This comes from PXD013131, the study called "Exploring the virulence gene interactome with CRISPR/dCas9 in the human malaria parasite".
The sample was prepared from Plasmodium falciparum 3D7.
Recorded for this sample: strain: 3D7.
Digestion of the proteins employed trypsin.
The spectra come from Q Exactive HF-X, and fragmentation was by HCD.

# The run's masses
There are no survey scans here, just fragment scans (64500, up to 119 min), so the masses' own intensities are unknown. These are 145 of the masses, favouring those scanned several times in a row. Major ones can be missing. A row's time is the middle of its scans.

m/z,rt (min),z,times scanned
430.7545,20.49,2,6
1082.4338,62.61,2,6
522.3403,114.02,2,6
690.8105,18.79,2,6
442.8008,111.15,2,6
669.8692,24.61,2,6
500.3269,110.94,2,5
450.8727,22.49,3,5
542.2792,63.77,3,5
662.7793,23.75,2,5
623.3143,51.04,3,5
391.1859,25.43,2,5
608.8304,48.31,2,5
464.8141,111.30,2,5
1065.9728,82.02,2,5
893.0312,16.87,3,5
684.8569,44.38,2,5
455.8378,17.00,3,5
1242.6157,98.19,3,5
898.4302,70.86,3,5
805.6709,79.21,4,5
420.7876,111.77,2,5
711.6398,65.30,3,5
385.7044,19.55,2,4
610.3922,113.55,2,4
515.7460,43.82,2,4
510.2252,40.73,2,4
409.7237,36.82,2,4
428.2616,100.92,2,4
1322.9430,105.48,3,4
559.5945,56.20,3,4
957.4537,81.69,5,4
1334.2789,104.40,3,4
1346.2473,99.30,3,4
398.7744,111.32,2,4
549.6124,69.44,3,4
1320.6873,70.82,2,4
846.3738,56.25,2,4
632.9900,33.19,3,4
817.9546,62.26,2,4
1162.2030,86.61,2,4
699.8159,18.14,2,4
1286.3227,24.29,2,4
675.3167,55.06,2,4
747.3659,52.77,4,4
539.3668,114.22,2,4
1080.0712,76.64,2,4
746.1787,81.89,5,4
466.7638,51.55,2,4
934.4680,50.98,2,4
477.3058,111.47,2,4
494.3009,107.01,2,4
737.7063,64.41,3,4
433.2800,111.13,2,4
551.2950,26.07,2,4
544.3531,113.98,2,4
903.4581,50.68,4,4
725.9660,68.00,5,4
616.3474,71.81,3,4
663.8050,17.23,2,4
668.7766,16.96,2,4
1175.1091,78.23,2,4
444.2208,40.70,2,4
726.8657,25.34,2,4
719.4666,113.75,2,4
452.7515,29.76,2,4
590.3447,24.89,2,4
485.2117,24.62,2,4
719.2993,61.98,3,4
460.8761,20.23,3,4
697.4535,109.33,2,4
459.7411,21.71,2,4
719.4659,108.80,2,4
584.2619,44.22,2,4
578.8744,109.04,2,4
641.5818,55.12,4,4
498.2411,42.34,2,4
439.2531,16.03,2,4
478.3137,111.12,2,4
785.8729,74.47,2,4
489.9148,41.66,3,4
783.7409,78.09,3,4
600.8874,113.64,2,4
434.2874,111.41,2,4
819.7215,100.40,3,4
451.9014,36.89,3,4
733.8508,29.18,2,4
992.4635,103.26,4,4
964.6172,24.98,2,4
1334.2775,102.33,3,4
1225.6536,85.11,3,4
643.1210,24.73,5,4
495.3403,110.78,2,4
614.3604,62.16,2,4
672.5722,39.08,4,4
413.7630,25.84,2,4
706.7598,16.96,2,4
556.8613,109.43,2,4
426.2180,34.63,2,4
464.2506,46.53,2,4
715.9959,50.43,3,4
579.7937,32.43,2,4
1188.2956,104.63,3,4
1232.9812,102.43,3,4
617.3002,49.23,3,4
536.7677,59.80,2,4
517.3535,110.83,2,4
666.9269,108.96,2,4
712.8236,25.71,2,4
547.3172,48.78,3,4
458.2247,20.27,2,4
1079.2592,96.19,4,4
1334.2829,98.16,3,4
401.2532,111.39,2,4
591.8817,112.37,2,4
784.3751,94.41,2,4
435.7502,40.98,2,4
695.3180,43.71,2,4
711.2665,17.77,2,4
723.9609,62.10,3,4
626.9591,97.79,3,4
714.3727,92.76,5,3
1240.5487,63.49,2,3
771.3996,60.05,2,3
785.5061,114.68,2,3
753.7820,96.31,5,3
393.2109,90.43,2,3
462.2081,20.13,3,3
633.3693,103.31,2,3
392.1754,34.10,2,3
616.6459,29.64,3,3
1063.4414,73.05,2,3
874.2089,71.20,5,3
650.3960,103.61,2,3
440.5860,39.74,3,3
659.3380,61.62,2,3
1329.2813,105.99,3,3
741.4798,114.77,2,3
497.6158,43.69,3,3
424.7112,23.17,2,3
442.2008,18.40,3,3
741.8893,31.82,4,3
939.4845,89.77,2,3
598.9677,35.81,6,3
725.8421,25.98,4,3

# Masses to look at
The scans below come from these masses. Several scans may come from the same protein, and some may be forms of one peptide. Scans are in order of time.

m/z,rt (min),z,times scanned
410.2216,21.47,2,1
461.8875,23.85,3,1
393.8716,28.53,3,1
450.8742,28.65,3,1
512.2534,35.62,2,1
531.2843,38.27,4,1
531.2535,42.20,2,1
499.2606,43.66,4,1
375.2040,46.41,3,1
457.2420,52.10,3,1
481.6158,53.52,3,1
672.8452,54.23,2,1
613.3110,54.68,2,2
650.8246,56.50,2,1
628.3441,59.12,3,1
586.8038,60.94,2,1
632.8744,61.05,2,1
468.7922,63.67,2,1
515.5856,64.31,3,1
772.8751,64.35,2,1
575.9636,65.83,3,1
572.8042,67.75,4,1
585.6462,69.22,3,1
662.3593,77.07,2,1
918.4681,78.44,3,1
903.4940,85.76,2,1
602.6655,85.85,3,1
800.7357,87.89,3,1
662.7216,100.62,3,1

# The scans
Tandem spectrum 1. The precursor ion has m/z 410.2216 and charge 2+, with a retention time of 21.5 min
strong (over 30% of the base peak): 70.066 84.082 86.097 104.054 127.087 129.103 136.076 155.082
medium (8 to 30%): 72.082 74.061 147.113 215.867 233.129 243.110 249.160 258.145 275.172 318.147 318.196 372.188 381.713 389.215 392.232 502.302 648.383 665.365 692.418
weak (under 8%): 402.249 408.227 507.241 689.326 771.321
Top hit: GPYINQK
Estimated confidence: 99%
Peak labels:
imm K-17	84.082
a2	127.087
y1-18	129.103
imm P	70.066
b2	155.082
imm Y	136.076
imm L/I	86.097
y4	502.302
y3	389.215
y5	665.365
y1	147.113
y2-17	258.145
b3	318.147
y6(2+)	381.713
y3-17	372.188
y2	275.172
internal NQ	243.110

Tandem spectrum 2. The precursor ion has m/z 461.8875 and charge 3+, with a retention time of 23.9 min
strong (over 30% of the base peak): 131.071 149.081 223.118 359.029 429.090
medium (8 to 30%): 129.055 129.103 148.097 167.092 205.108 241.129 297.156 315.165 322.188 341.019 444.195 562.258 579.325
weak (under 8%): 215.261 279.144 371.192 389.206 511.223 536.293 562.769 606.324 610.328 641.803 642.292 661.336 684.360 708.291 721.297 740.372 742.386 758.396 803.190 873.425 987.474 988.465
Top hit: TGTHNMYKEFR
Estimated confidence: 90%
Peak labels:
y2	322.188
y4	579.325
y5	742.386
y7	987.474
y8(2+)	562.769
y6	873.425
y10(2+)	641.803
b5	511.223

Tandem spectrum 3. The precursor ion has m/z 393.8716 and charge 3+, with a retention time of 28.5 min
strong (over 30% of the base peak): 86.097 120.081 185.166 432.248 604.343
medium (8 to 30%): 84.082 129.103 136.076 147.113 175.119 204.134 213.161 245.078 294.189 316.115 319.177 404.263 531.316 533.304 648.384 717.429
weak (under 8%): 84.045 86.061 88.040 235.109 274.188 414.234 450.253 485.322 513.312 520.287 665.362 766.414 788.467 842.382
Top hit: FDEAIAETKR
Estimated confidence: 95%
Peak labels:
imm F	120.081
imm L/I	86.097
y5	604.343
internal DE	245.078
imm K-17	84.082
internal DEA	316.115
y1	175.119
y3	404.263
y6	717.429
y4	533.304
a2	235.109
y7	788.467
imm E-18	84.045
y8-18(2+)	450.253
imm D	88.040

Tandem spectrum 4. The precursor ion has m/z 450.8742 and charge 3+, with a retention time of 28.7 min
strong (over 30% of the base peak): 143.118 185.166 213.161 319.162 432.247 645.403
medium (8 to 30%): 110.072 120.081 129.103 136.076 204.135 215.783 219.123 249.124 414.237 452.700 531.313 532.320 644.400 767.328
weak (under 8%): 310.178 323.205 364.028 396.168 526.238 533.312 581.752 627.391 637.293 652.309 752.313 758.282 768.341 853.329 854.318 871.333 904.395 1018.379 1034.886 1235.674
Top hit: GIEFHDNNNYK
Estimated confidence: 99%
Peak labels:
a2	143.118
imm F	120.081
imm Y	136.076
y1-18	129.103
imm H	110.072
y7(2+)	452.700
y6	767.328
y9-18(2+)	581.752
y2	310.178
y5	652.309
y7	904.395
y8(2+)	526.238

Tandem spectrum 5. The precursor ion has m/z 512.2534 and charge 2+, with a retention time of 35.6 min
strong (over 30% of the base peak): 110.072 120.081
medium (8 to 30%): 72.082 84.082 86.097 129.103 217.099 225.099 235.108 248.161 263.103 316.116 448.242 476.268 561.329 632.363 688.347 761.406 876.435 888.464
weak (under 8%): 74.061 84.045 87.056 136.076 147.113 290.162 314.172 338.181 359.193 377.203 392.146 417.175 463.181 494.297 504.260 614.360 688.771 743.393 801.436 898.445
Compared with scan 3, this peptide measures about 156.10 Da lighter. Moved by the same mass: scan 3's y3 to 248.161 (y2 here), y4 to 377.203 (y3 here), y5 to 448.242 (y4 here), y6 to 561.329 (y5 here), y7 to 632.363 (y6 here).
Top hit: FDEAIAETK
Estimated confidence: 99%
Peak labels:
imm F	120.081
a2	235.108
b2	263.103
imm L/I	86.097
y7	761.406
y4	448.242
y2	248.161
y1-18	129.103
y8	876.435
y5	561.329
y6	632.363
imm K-17	84.082
internal DEA	316.116
y1	147.113
y7-18	743.393
y3	377.203
b3	392.146
y3-18	359.193
imm E-18	84.045
b4	463.181
imm T	74.061
internal EAI	314.172

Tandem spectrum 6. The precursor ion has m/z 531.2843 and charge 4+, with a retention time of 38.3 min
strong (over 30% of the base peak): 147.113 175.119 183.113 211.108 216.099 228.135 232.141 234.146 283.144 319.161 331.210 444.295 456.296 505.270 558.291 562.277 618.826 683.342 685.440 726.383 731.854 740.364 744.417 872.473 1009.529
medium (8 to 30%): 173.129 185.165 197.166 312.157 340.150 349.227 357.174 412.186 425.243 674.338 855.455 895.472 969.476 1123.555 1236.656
Top hit: KIDNSLNTNIHQYHIVGR
Estimated confidence: 99%
Peak labels:
y8(2+)	505.270
y10(2+)	618.826
y3	331.210
y6	744.417
y7	872.473
y4	444.295
y8	1009.529
b5	558.291
y1	175.119
y12(2+)	726.383
y2	232.141
y10	1236.656
y7-17	855.455

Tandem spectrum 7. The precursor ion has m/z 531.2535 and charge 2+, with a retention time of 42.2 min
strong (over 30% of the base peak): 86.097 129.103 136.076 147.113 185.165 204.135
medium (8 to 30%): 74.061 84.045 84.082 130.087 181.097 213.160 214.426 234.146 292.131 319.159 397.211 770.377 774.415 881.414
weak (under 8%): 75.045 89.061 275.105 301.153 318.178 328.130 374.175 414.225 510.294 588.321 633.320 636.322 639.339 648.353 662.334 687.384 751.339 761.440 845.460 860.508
Top hit: YQMELYSK
Estimated confidence: 99%
Peak labels:
imm Y	136.076
imm L/I	86.097
y1-18	129.103
y1	147.113
imm K-17	84.082
y1-17	130.087
y6	770.377
y2	234.146
b2	292.131
y7-17	881.414
imm E-18	84.045
y3	397.211
internal MEL	374.175
y4	510.294
b2-17	275.105
y5	639.339

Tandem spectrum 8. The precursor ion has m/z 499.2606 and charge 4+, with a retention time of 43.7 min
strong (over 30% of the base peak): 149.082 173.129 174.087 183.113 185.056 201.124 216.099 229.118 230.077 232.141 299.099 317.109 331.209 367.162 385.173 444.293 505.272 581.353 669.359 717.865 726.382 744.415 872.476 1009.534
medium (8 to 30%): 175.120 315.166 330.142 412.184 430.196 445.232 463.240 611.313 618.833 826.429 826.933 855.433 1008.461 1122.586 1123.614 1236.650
Against scan 6, this peptide measures about 128.09 Da lighter. Recurring here: that scan's y4, y6, y7, y8, y8(2+), y10, y10(2+) and y12(2+). Moved by the same mass: scan 6's b5 to 430.196 (b4 here).
Top hit: IDNSLNTNIHQYHIVGR
Estimated confidence: 99%
Peak labels:
y8	1009.534
a2	201.124
internal DN	230.077
y6	744.415
y3	331.209
y7	872.476
y12(2+)	726.382
internal DNS-18	299.099
y5	581.353
y4	444.293
y2	232.141
internal NT	216.099
b2	229.118
y8(2+)	505.272
y12-17(2+)	717.865
y11(2+)	669.359
internal DNS	317.109
y1	175.120
y10(2+)	618.833
y14(2+) 13C	826.933
a3	315.166
y14(2+)	826.429
b4	430.196
internal NTN	330.142
b4-18	412.184
y10	1236.650

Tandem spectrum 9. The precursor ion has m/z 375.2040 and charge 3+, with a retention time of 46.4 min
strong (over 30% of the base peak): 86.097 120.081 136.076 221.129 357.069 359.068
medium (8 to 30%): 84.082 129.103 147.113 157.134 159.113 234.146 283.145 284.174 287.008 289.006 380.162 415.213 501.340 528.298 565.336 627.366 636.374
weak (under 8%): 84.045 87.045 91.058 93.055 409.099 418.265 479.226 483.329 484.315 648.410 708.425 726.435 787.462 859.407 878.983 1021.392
Top hit: FYSVVLMHK
Estimated confidence: 99%
Peak labels:
imm F	120.081
imm L/I	86.097
imm Y	136.076
y1-18	129.103
y1	147.113
imm K-17	84.082
y2	284.174
a2	283.145
y5	627.366
y4	528.298
y3	415.213
b3-18	380.162
y6	726.435
b4-18	479.226

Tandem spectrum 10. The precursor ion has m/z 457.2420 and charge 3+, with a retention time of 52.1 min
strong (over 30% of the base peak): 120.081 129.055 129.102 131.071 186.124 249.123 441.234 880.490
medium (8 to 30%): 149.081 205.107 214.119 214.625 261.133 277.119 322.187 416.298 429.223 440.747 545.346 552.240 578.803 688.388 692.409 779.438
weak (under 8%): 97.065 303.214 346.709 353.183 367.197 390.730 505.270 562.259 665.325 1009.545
Top hit: NVFETSFELKR
Estimated confidence: 99%
Peak labels:
a2	186.124
imm F	120.081
internal FE-28	249.123
y7	880.490
internal FE	277.119
y6	779.438
b2	214.119
y5	692.409
y4	545.346
y7(2+)	440.747
y9(2+)	578.803
y3	416.298
y2	303.214
y8(2+)	505.270
y5(2+)	346.709

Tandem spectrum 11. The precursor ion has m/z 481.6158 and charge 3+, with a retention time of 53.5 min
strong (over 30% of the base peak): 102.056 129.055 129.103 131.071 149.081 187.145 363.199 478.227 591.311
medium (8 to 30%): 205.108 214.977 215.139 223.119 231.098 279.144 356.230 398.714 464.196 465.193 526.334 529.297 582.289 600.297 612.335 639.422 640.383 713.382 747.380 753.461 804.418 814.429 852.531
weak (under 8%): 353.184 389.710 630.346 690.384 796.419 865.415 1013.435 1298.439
Top hit: NKIIGLGGVLDTSR
Estimated confidence: 98%
Peak labels:
y5	591.311
y4	478.227
y3	363.199
b8	753.461
b5	526.334
y8	804.418
b3	356.230
b9	852.531
b6	639.422
y6	690.384

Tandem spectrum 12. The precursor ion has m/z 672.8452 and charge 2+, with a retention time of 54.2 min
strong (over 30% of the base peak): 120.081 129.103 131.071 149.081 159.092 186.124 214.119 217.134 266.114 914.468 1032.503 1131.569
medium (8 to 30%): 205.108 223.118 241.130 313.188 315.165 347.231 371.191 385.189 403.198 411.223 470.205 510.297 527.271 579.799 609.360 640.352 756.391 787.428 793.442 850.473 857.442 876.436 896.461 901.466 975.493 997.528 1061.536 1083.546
Top hit: NVVMNFLSAHGR
Estimated confidence: 99%
Peak labels:
a2	186.124
b2	214.119
imm F	120.081
y9	1032.503
y10	1131.569
y8	901.466
b3	313.188
y5	527.271
y6	640.352
y7	787.428

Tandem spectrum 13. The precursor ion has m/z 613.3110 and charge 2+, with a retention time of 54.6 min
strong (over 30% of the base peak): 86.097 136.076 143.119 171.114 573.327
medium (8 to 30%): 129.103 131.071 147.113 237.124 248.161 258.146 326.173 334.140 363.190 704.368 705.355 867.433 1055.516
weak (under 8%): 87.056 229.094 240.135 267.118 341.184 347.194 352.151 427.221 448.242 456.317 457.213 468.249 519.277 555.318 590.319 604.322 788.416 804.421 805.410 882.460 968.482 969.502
Top hit: GISTYMPIDTK
Estimated confidence: 90%
Other contenders: GISTFM[Oxidation]PIDTK (5%)
Peak labels, taking the likeliest candidate:
a2	143.119
y5	573.327
imm Y	136.076
imm L/I	86.097
b2	171.114
y1-18	129.103
y6	704.368
y2	248.161
y7	867.433
internal PID	326.173
y9	1055.516
y1	147.113
y3	363.190
internal STY-18	334.140
b3	258.146
b3-18	240.135
y8	968.482
internal STY	352.151
y5-18	555.318
b4-18	341.184
internal PIDT	427.221
internal MPID	457.213

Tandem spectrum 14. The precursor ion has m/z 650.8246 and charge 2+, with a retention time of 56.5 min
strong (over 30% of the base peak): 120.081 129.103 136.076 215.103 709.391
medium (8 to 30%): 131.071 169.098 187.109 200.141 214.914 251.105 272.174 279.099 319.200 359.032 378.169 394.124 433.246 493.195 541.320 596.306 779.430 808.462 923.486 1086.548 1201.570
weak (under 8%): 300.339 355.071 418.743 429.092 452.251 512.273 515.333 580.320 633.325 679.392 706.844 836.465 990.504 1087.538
Top hit: VDYDVLYNTAK
Estimated confidence: 99%
Peak labels:
imm Y	136.076
b2	215.103
y1-18	129.103
y6	709.391
a2	187.109
y5	596.306
internal DY	279.099
y7	808.462
y8	923.486
internal DYD	394.124
y4	433.246
b4	493.195
y9	1086.548
b3	378.169
y3	319.200
y2-18	200.141
internal DY-28	251.105
y10	1201.570

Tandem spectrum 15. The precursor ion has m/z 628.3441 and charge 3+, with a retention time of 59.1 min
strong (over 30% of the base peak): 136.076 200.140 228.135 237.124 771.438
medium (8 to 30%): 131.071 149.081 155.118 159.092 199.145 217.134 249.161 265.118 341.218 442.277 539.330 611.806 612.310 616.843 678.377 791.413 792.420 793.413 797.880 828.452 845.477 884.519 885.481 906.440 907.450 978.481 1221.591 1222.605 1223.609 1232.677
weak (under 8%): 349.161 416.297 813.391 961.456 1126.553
Top hit: NILYFPNHLPEELRK
Estimated confidence: 90%
Peak labels:
a2	200.140
y6	771.438
imm Y	136.076
b2	228.135
y10(2+)	616.843
y13(2+)	828.452
y7	884.519
y10	1232.677
b3	341.218
internal PNH	349.161
y3	416.297

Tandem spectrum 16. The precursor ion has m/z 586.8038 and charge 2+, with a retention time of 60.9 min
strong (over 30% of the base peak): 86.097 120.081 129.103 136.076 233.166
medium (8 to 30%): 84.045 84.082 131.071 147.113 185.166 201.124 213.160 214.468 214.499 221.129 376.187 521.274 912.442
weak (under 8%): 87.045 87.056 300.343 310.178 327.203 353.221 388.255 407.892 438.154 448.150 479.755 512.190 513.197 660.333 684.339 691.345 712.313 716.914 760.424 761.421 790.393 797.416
Top hit: FIDIYPNYK
Estimated confidence: 99%
Peak labels:
imm L/I	86.097
imm F	120.081
y1-18	129.103
a2	233.166
imm Y	136.076
y1	147.113
imm K-17	84.082
y4	521.274
y7	912.442
b3	376.187
y5	684.339
imm N	87.056
y2	310.178
y6	797.416

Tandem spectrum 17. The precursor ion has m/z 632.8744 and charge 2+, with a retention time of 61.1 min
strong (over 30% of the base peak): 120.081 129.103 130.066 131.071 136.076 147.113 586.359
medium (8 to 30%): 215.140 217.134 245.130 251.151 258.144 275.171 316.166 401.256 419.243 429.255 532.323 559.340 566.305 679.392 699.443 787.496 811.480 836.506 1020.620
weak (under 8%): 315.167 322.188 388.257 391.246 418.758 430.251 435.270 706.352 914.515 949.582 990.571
Top hit: FPALHLPTLQK
Estimated confidence: 99%
Peak labels:
y1-18	129.103
imm F	120.081
y1	147.113
y5	586.359
b3	316.166
b2	245.130
y2-17	258.144
y7	836.506
y6	699.443
y10(2+)	559.340
a2	217.134
internal LH	251.151
internal TL	215.140
y2	275.171
a4	401.256
internal PALH	419.243
b6	679.392
y9	1020.620
internal PALHL	532.323
b5	566.305
b4	429.255
y7(2+)	418.758
b8-18(2+)	430.251
internal ALHL	435.270
b9	990.571
y3	388.257
y8	949.582
internal ALH	322.188

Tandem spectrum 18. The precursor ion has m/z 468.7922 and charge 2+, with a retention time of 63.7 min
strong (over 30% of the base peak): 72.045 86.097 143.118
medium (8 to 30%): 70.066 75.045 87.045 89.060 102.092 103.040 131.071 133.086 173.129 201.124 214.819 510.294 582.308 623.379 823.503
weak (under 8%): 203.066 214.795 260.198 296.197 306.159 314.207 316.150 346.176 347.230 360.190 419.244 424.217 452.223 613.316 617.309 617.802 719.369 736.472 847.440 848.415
Top hit: LSLLYSLK
Estimated confidence: 99%
Peak labels:
imm L/I	86.097
a2	173.129
b2	201.124
y5	623.379
y4	510.294
y3	347.230
b3	314.207
y2	260.198
b3-18	296.197

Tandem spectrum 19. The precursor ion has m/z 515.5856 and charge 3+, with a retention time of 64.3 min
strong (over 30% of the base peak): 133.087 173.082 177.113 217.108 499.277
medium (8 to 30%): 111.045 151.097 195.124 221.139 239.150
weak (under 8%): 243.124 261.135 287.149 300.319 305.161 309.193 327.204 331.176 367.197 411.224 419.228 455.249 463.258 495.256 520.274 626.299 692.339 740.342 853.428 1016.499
Top hit: GDLDKYLNMSNFK
Estimated confidence: 90%
Peak labels:
y4	495.256
y8	1016.499
y7	853.428
y6	740.342
y5	626.299

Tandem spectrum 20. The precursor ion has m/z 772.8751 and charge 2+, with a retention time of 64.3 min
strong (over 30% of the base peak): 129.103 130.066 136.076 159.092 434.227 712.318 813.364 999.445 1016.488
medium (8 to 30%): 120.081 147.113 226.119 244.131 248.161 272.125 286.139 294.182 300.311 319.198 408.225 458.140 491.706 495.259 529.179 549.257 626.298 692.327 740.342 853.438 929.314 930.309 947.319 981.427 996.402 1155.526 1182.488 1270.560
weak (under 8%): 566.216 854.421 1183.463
Same neutral mass as scan 19, at another charge and at about the same time. The peaks in common include scan 19's y4, y5, y6 and y8.
Top hit: GDLDKYLNMSNFK
Estimated confidence: 99%
Peak labels:
y1-18	129.103
imm Y	136.076
y8	1016.488
y1	147.113
imm F	120.081
y6	740.342
b3	286.139
y2	294.182
y5	626.298
y4	495.259
b6	692.327
y3	408.225

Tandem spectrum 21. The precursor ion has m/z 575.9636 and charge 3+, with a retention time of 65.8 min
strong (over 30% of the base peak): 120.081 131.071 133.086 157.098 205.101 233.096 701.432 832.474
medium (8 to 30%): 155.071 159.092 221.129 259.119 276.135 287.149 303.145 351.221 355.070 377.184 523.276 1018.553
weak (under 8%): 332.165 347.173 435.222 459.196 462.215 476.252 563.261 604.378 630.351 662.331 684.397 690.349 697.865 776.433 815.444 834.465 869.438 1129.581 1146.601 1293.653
Top hit: TMVTFQWMPSTIKR
Estimated confidence: 99%
Peak labels:
y6	701.432
a2	205.101
b2	233.096
imm F	120.081
y7	832.474
y8	1018.553
imm W	159.092
internal FQ	276.135
y6(2+)	351.221
internal TFQ	377.184
y9	1146.601
y5	604.378
internal TFQW	563.261
y6-17	684.397
b3	332.165
internal FQW	462.215
y11(2+)	697.865
y9-17	1129.581
internal VTFQ	476.252
y7-17	815.444

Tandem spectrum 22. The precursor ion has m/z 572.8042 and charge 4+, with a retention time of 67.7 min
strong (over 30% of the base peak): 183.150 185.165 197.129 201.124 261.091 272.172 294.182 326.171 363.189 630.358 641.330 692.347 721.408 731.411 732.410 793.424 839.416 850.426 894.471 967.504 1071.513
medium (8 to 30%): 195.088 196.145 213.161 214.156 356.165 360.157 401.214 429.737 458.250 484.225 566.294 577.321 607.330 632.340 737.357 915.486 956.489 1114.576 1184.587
Top hit: FGAIKDVYLPIDYYTKEPR
Estimated confidence: 99%
Peak labels:
y2	272.172
y8	1071.513
b8	894.471
y10(2+)	641.330
internal PID	326.171
y5	630.358
b7	731.411
y6	793.424
y7	956.489
b6	632.340
y3	401.214
y9	1184.587

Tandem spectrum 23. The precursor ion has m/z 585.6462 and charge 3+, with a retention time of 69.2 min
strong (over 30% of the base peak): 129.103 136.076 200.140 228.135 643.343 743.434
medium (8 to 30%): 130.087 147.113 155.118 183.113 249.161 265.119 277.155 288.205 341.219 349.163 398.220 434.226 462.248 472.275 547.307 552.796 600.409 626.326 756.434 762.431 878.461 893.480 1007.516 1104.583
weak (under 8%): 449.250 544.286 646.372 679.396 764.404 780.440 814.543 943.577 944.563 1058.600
Compared with scan 15, this peptide measures about 128.09 Da lighter. The peaks in common include that scan's b2 and b3. Shifted by that mass, divided by the ion's charge: scan 15's y3 to 288.205 (y2 here), y6 to 643.343 (y5 here), y7 to 756.434 (y6 here), y10 to 1104.583 (y9 here), y10(2+) to 552.796 (y9(2+) here).
Top hit: NILYFPNHLPEELR
Estimated confidence: 99%
Peak labels:
a2	200.140
imm Y	136.076
y5	643.343
b2	228.135
y9	1104.583
internal LY	277.155
internal LY-28	249.161
y6	756.434
y2	288.205
y9(2+)	552.796
y10(2+)	626.326
b3	341.219
internal PNH	349.163
y7	893.480
internal PNHL	462.248
y12(2+)	764.404
y9-17(2+)	544.286

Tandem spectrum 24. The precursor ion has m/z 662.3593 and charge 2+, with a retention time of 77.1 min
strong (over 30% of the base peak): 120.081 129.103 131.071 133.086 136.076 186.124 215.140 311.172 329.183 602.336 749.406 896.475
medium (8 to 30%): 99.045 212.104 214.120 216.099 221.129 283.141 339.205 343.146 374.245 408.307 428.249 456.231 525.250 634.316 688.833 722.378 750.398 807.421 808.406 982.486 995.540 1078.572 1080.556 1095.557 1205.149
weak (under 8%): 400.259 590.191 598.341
Top hit: LTNVFFPMNIK
Estimated confidence: 99%
Peak labels:
imm F	120.081
y5	602.336
y1-18	129.103
y7	896.475
y6	749.406
b2	215.140
b3-18	311.172
b3	329.183
internal PMN	343.146
y8	995.540
y3	374.245
b4	428.249
internal PMNI	456.231
a4	400.259

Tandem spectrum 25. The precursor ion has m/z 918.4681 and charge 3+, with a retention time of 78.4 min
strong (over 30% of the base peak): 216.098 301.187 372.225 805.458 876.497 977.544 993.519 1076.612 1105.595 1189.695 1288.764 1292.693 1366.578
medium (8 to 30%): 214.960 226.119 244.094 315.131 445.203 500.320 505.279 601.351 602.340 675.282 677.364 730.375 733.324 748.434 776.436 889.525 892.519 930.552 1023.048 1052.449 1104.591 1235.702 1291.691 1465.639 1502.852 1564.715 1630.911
Top hit: VSGSNTYDDLAGADVVIVTAGFTKAPGK
Estimated confidence: 99%
Peak labels:
y10	977.544
y3	301.187
y12	1189.695
y11	1076.612
y8	805.458
y9	876.497
y13	1288.764
b14	1366.578
y4	372.225
internal NT	216.098
y22(2+)	1104.591
y17	1630.911
y21(2+)	1023.048
internal GAD	244.094
y7	748.434
y15	1502.852
b15	1465.639
b10	1052.449
internal AGAD	315.131
y5	500.320
b3-18	226.119
b16	1564.715
b5	445.203

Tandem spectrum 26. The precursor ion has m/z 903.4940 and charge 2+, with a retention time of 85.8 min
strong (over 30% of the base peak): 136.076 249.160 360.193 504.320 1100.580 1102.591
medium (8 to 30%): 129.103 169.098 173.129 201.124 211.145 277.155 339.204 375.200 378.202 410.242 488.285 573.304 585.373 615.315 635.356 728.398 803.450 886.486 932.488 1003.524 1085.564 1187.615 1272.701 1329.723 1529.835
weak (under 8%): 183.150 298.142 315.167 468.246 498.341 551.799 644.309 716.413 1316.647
Top hit: YITVGGIPLQEFINNK
Estimated confidence: 99%
Peak labels:
y9	1102.591
imm Y	136.076
a2	249.160
b3-18	360.193
y12	1329.723
b2	277.155
b3	378.202
b6-18	573.304
internal TV-28	173.129
y3	375.200
y9-17	1085.564
internal PLQ	339.204
y5	635.356
internal IP	211.145
internal PLQEF	615.315
y4	488.285
y1-18	129.103
y11	1272.701
internal PLQEFI	728.398
internal TV	201.124
y14	1529.835
internal IP-28	183.150
internal TVGG	315.167
internal PLQE	468.246
y9(2+)	551.799

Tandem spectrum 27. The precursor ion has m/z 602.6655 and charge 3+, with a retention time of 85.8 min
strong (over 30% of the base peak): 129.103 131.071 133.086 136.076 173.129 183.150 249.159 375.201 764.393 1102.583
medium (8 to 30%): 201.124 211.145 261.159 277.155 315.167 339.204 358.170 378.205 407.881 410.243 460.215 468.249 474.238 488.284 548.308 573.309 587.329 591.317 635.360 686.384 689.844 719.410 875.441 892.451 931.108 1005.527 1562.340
The same neutral mass as scan 26, in a different charge state and at about the same time. Recurring here: that scan's b2, b3, y3, y4, y5 and y9.
Top hit: YITVGGIPLQEFINNK
Estimated confidence: 99%
Peak labels:
imm Y	136.076
a2	249.159
internal IP-28	183.150
y9	1102.583
y3	375.201
y1-18	129.103
y6	764.393
internal TV-28	173.129
b6-18	573.309
y7	892.451
internal IP	211.145
y4	488.284
b2	277.155
internal TV	201.124
y15(3+)	548.308
y5	635.360
y2	261.159
b7-18	686.384
internal PLQ	339.204
b3	378.205
internal PLQE	468.249
y8	1005.527
b6	591.317
internal TVGG	315.167
y3-17	358.170
y7-17	875.441

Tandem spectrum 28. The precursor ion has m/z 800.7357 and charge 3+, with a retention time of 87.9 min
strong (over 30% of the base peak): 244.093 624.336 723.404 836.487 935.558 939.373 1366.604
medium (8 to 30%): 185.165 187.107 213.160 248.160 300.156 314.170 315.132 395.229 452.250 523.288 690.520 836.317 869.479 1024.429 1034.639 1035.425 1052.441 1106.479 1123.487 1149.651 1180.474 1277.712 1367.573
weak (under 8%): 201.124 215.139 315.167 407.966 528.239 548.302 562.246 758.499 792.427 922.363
Compared with scan 25, this peptide measures about 353.20 Da lighter. Shifted by that mass: that scan's y7 to 395.229 (y3 here), y8 to 452.250 (y4 here), y9 to 523.288 (y5 here), y10 to 624.336 (y6 here), y11 to 723.404 (y7 here).
Top hit: VSGSNTYDDLAGADVVIVTAGFTK
Estimated confidence: 99%
Peak labels:
y8	836.487
y9	935.558
y7	723.404
y6	624.336
b9	939.373
internal GAD	244.093
y4	452.250
internal AGAD	315.132
y5	523.288
y2	248.160
b2	187.107
internal VI-28	185.165
internal DLA	300.156
internal VI	213.160
b11	1123.487
y3	395.229
y11	1149.651
b10-17	1035.425
y13	1277.712
internal DVV	314.170
internal VT	201.124
b6-18	528.239

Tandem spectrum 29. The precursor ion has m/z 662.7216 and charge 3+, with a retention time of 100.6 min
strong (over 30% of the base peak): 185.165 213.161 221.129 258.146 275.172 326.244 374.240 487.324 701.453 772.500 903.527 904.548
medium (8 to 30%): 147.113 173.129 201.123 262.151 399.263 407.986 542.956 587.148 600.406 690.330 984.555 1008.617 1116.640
Top hit: IVLVGSGMIGGVMATLIVQK
Estimated confidence: 99%
Peak labels:
b2	213.161
a2	185.165
y7	772.500
y8	903.527
y3	374.240
y6	701.453
b3	326.244
y2-17	258.146
y2	275.172
y4	487.324
y5	600.406
y11	1116.640
b11	984.555
y1	147.113
internal ATLI	399.263

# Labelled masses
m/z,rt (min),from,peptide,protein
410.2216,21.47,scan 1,GPYINQK,Serine/arginine-rich splicing factor 12 (Q8I468)
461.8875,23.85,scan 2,TGTHNMYKEFR,60S ribosomal protein L18a (Q8IDS6)
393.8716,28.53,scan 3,FDEAIAETKR,L-lactate dehydrogenase (Q76NM3)
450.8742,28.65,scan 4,GIEFHDNNNYK,Cytoadherence linked asexual protein 9 (Q8I2G2)
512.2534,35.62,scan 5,FDEAIAETK,L-lactate dehydrogenase (Q76NM3)
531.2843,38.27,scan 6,KIDNSLNTNIHQYHIVGR,60S ribosomal protein L18a (Q8IDS6)
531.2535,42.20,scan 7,YQMELYSK,Cytoadherence linked asexual protein 9 (Q8I2G2)
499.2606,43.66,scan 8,IDNSLNTNIHQYHIVGR,60S ribosomal protein L18a (Q8IDS6)
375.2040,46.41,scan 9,FYSVVLMHK,Hydroxymethyldihydropterin pyrophosphokinase-dihydropteroate synthase (Q8IAU3)
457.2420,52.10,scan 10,NVFETSFELKR,SPC25
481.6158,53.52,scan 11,NKIIGLGGVLDTSR,L-lactate dehydrogenase (Q76NM3)
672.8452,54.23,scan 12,NVVMNFLSAHGR,SPC25
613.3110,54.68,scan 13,GISTYMPIDTK,Cytoadherence linked asexual protein 9 (Q8I2G2)
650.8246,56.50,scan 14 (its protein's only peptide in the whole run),VDYDVLYNTAK,"Multifunctional methyltransferase subunit TRM112, putative (Q8IM19) (rests on one peptide)"
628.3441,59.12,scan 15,NILYFPNHLPEELRK,Cytoadherence linked asexual protein 9 (Q8I2G2)
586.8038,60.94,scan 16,FIDIYPNYK,Vacuolar protein sorting-associated protein 45 (O96243)
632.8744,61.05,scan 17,FPALHLPTLQK,60S ribosomal protein L18a (Q8IDS6)
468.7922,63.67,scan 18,LSLLYSLK,Vacuolar protein sorting-associated protein 45 (O96243)
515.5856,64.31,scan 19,GDLDKYLNMSNFK,Cytoadherence linked asexual protein 9 (Q8I2G2)
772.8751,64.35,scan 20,GDLDKYLNMSNFK,Cytoadherence linked asexual protein 9 (Q8I2G2)
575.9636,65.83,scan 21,TMVTFQWMPSTIKR,Cytoadherence linked asexual protein 9 (Q8I2G2)
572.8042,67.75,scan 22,FGAIKDVYLPIDYYTKEPR,Serine/arginine-rich splicing factor 12 (Q8I468)
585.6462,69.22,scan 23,NILYFPNHLPEELR,Cytoadherence linked asexual protein 9 (Q8I2G2)
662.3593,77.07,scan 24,LTNVFFPMNIK,Cytoadherence linked asexual protein 9 (Q8I2G2)
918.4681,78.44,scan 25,VSGSNTYDDLAGADVVIVTAGFTKAPGK,L-lactate dehydrogenase (Q76NM3)
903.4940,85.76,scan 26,YITVGGIPLQEFINNK,L-lactate dehydrogenase (Q76NM3)
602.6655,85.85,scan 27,YITVGGIPLQEFINNK,L-lactate dehydrogenase (Q76NM3)
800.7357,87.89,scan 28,VSGSNTYDDLAGADVVIVTAGFTK,L-lactate dehydrogenase (Q76NM3)
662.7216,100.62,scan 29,IVLVGSGMIGGVMATLIVQK,L-lactate dehydrogenase (Q76NM3)

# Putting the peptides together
- Scans 1 and 22: 2 peptides of Serine/arginine-rich splicing factor 12 (PF3D7_0503300, Q8I468). These scans cover residues 2-8 and 35-53 of its 308 residues.
- Scans 2, 6, 8 and 17: 4 peptides of 60S ribosomal protein L18a (PF3D7_1341200, Q8IDS6). These scans cover residues 4-21, 94-104 and 158-168 of its 184 residues.
- Scans 3, 5, 11, 25, 26, 27, 28 and 29: 7 peptides of L-lactate dehydrogenase (PF3D7_1324900, Q76NM3). These scans cover residues 7-26, 61-88, 145-158, 192-207 and 302-311 of its 316 residues.
- Scans 4, 7, 13, 15, 19, 20, 21, 23 and 24: 8 peptides of Cytoadherence linked asexual protein 9 (PF3D7_0935800, Q8I2G2). These scans cover residues 69-81, 205-215, 347-354, 401-411, 628-641, 1005-1015 and 1128-1142 of its 1340 residues.
- Scans 10 and 12: 2 peptides of Signal peptidase complex subunit 2 (SPC25, Q9NFA0). These scans cover residues 137-147 and 162-173 of its 179 residues.
- Scans 16 and 18: 2 peptides of Vacuolar protein sorting-associated protein 45 (PF3D7_0216400, O96243). These scans cover residues 481-489 and 554-561 of its 722 residues.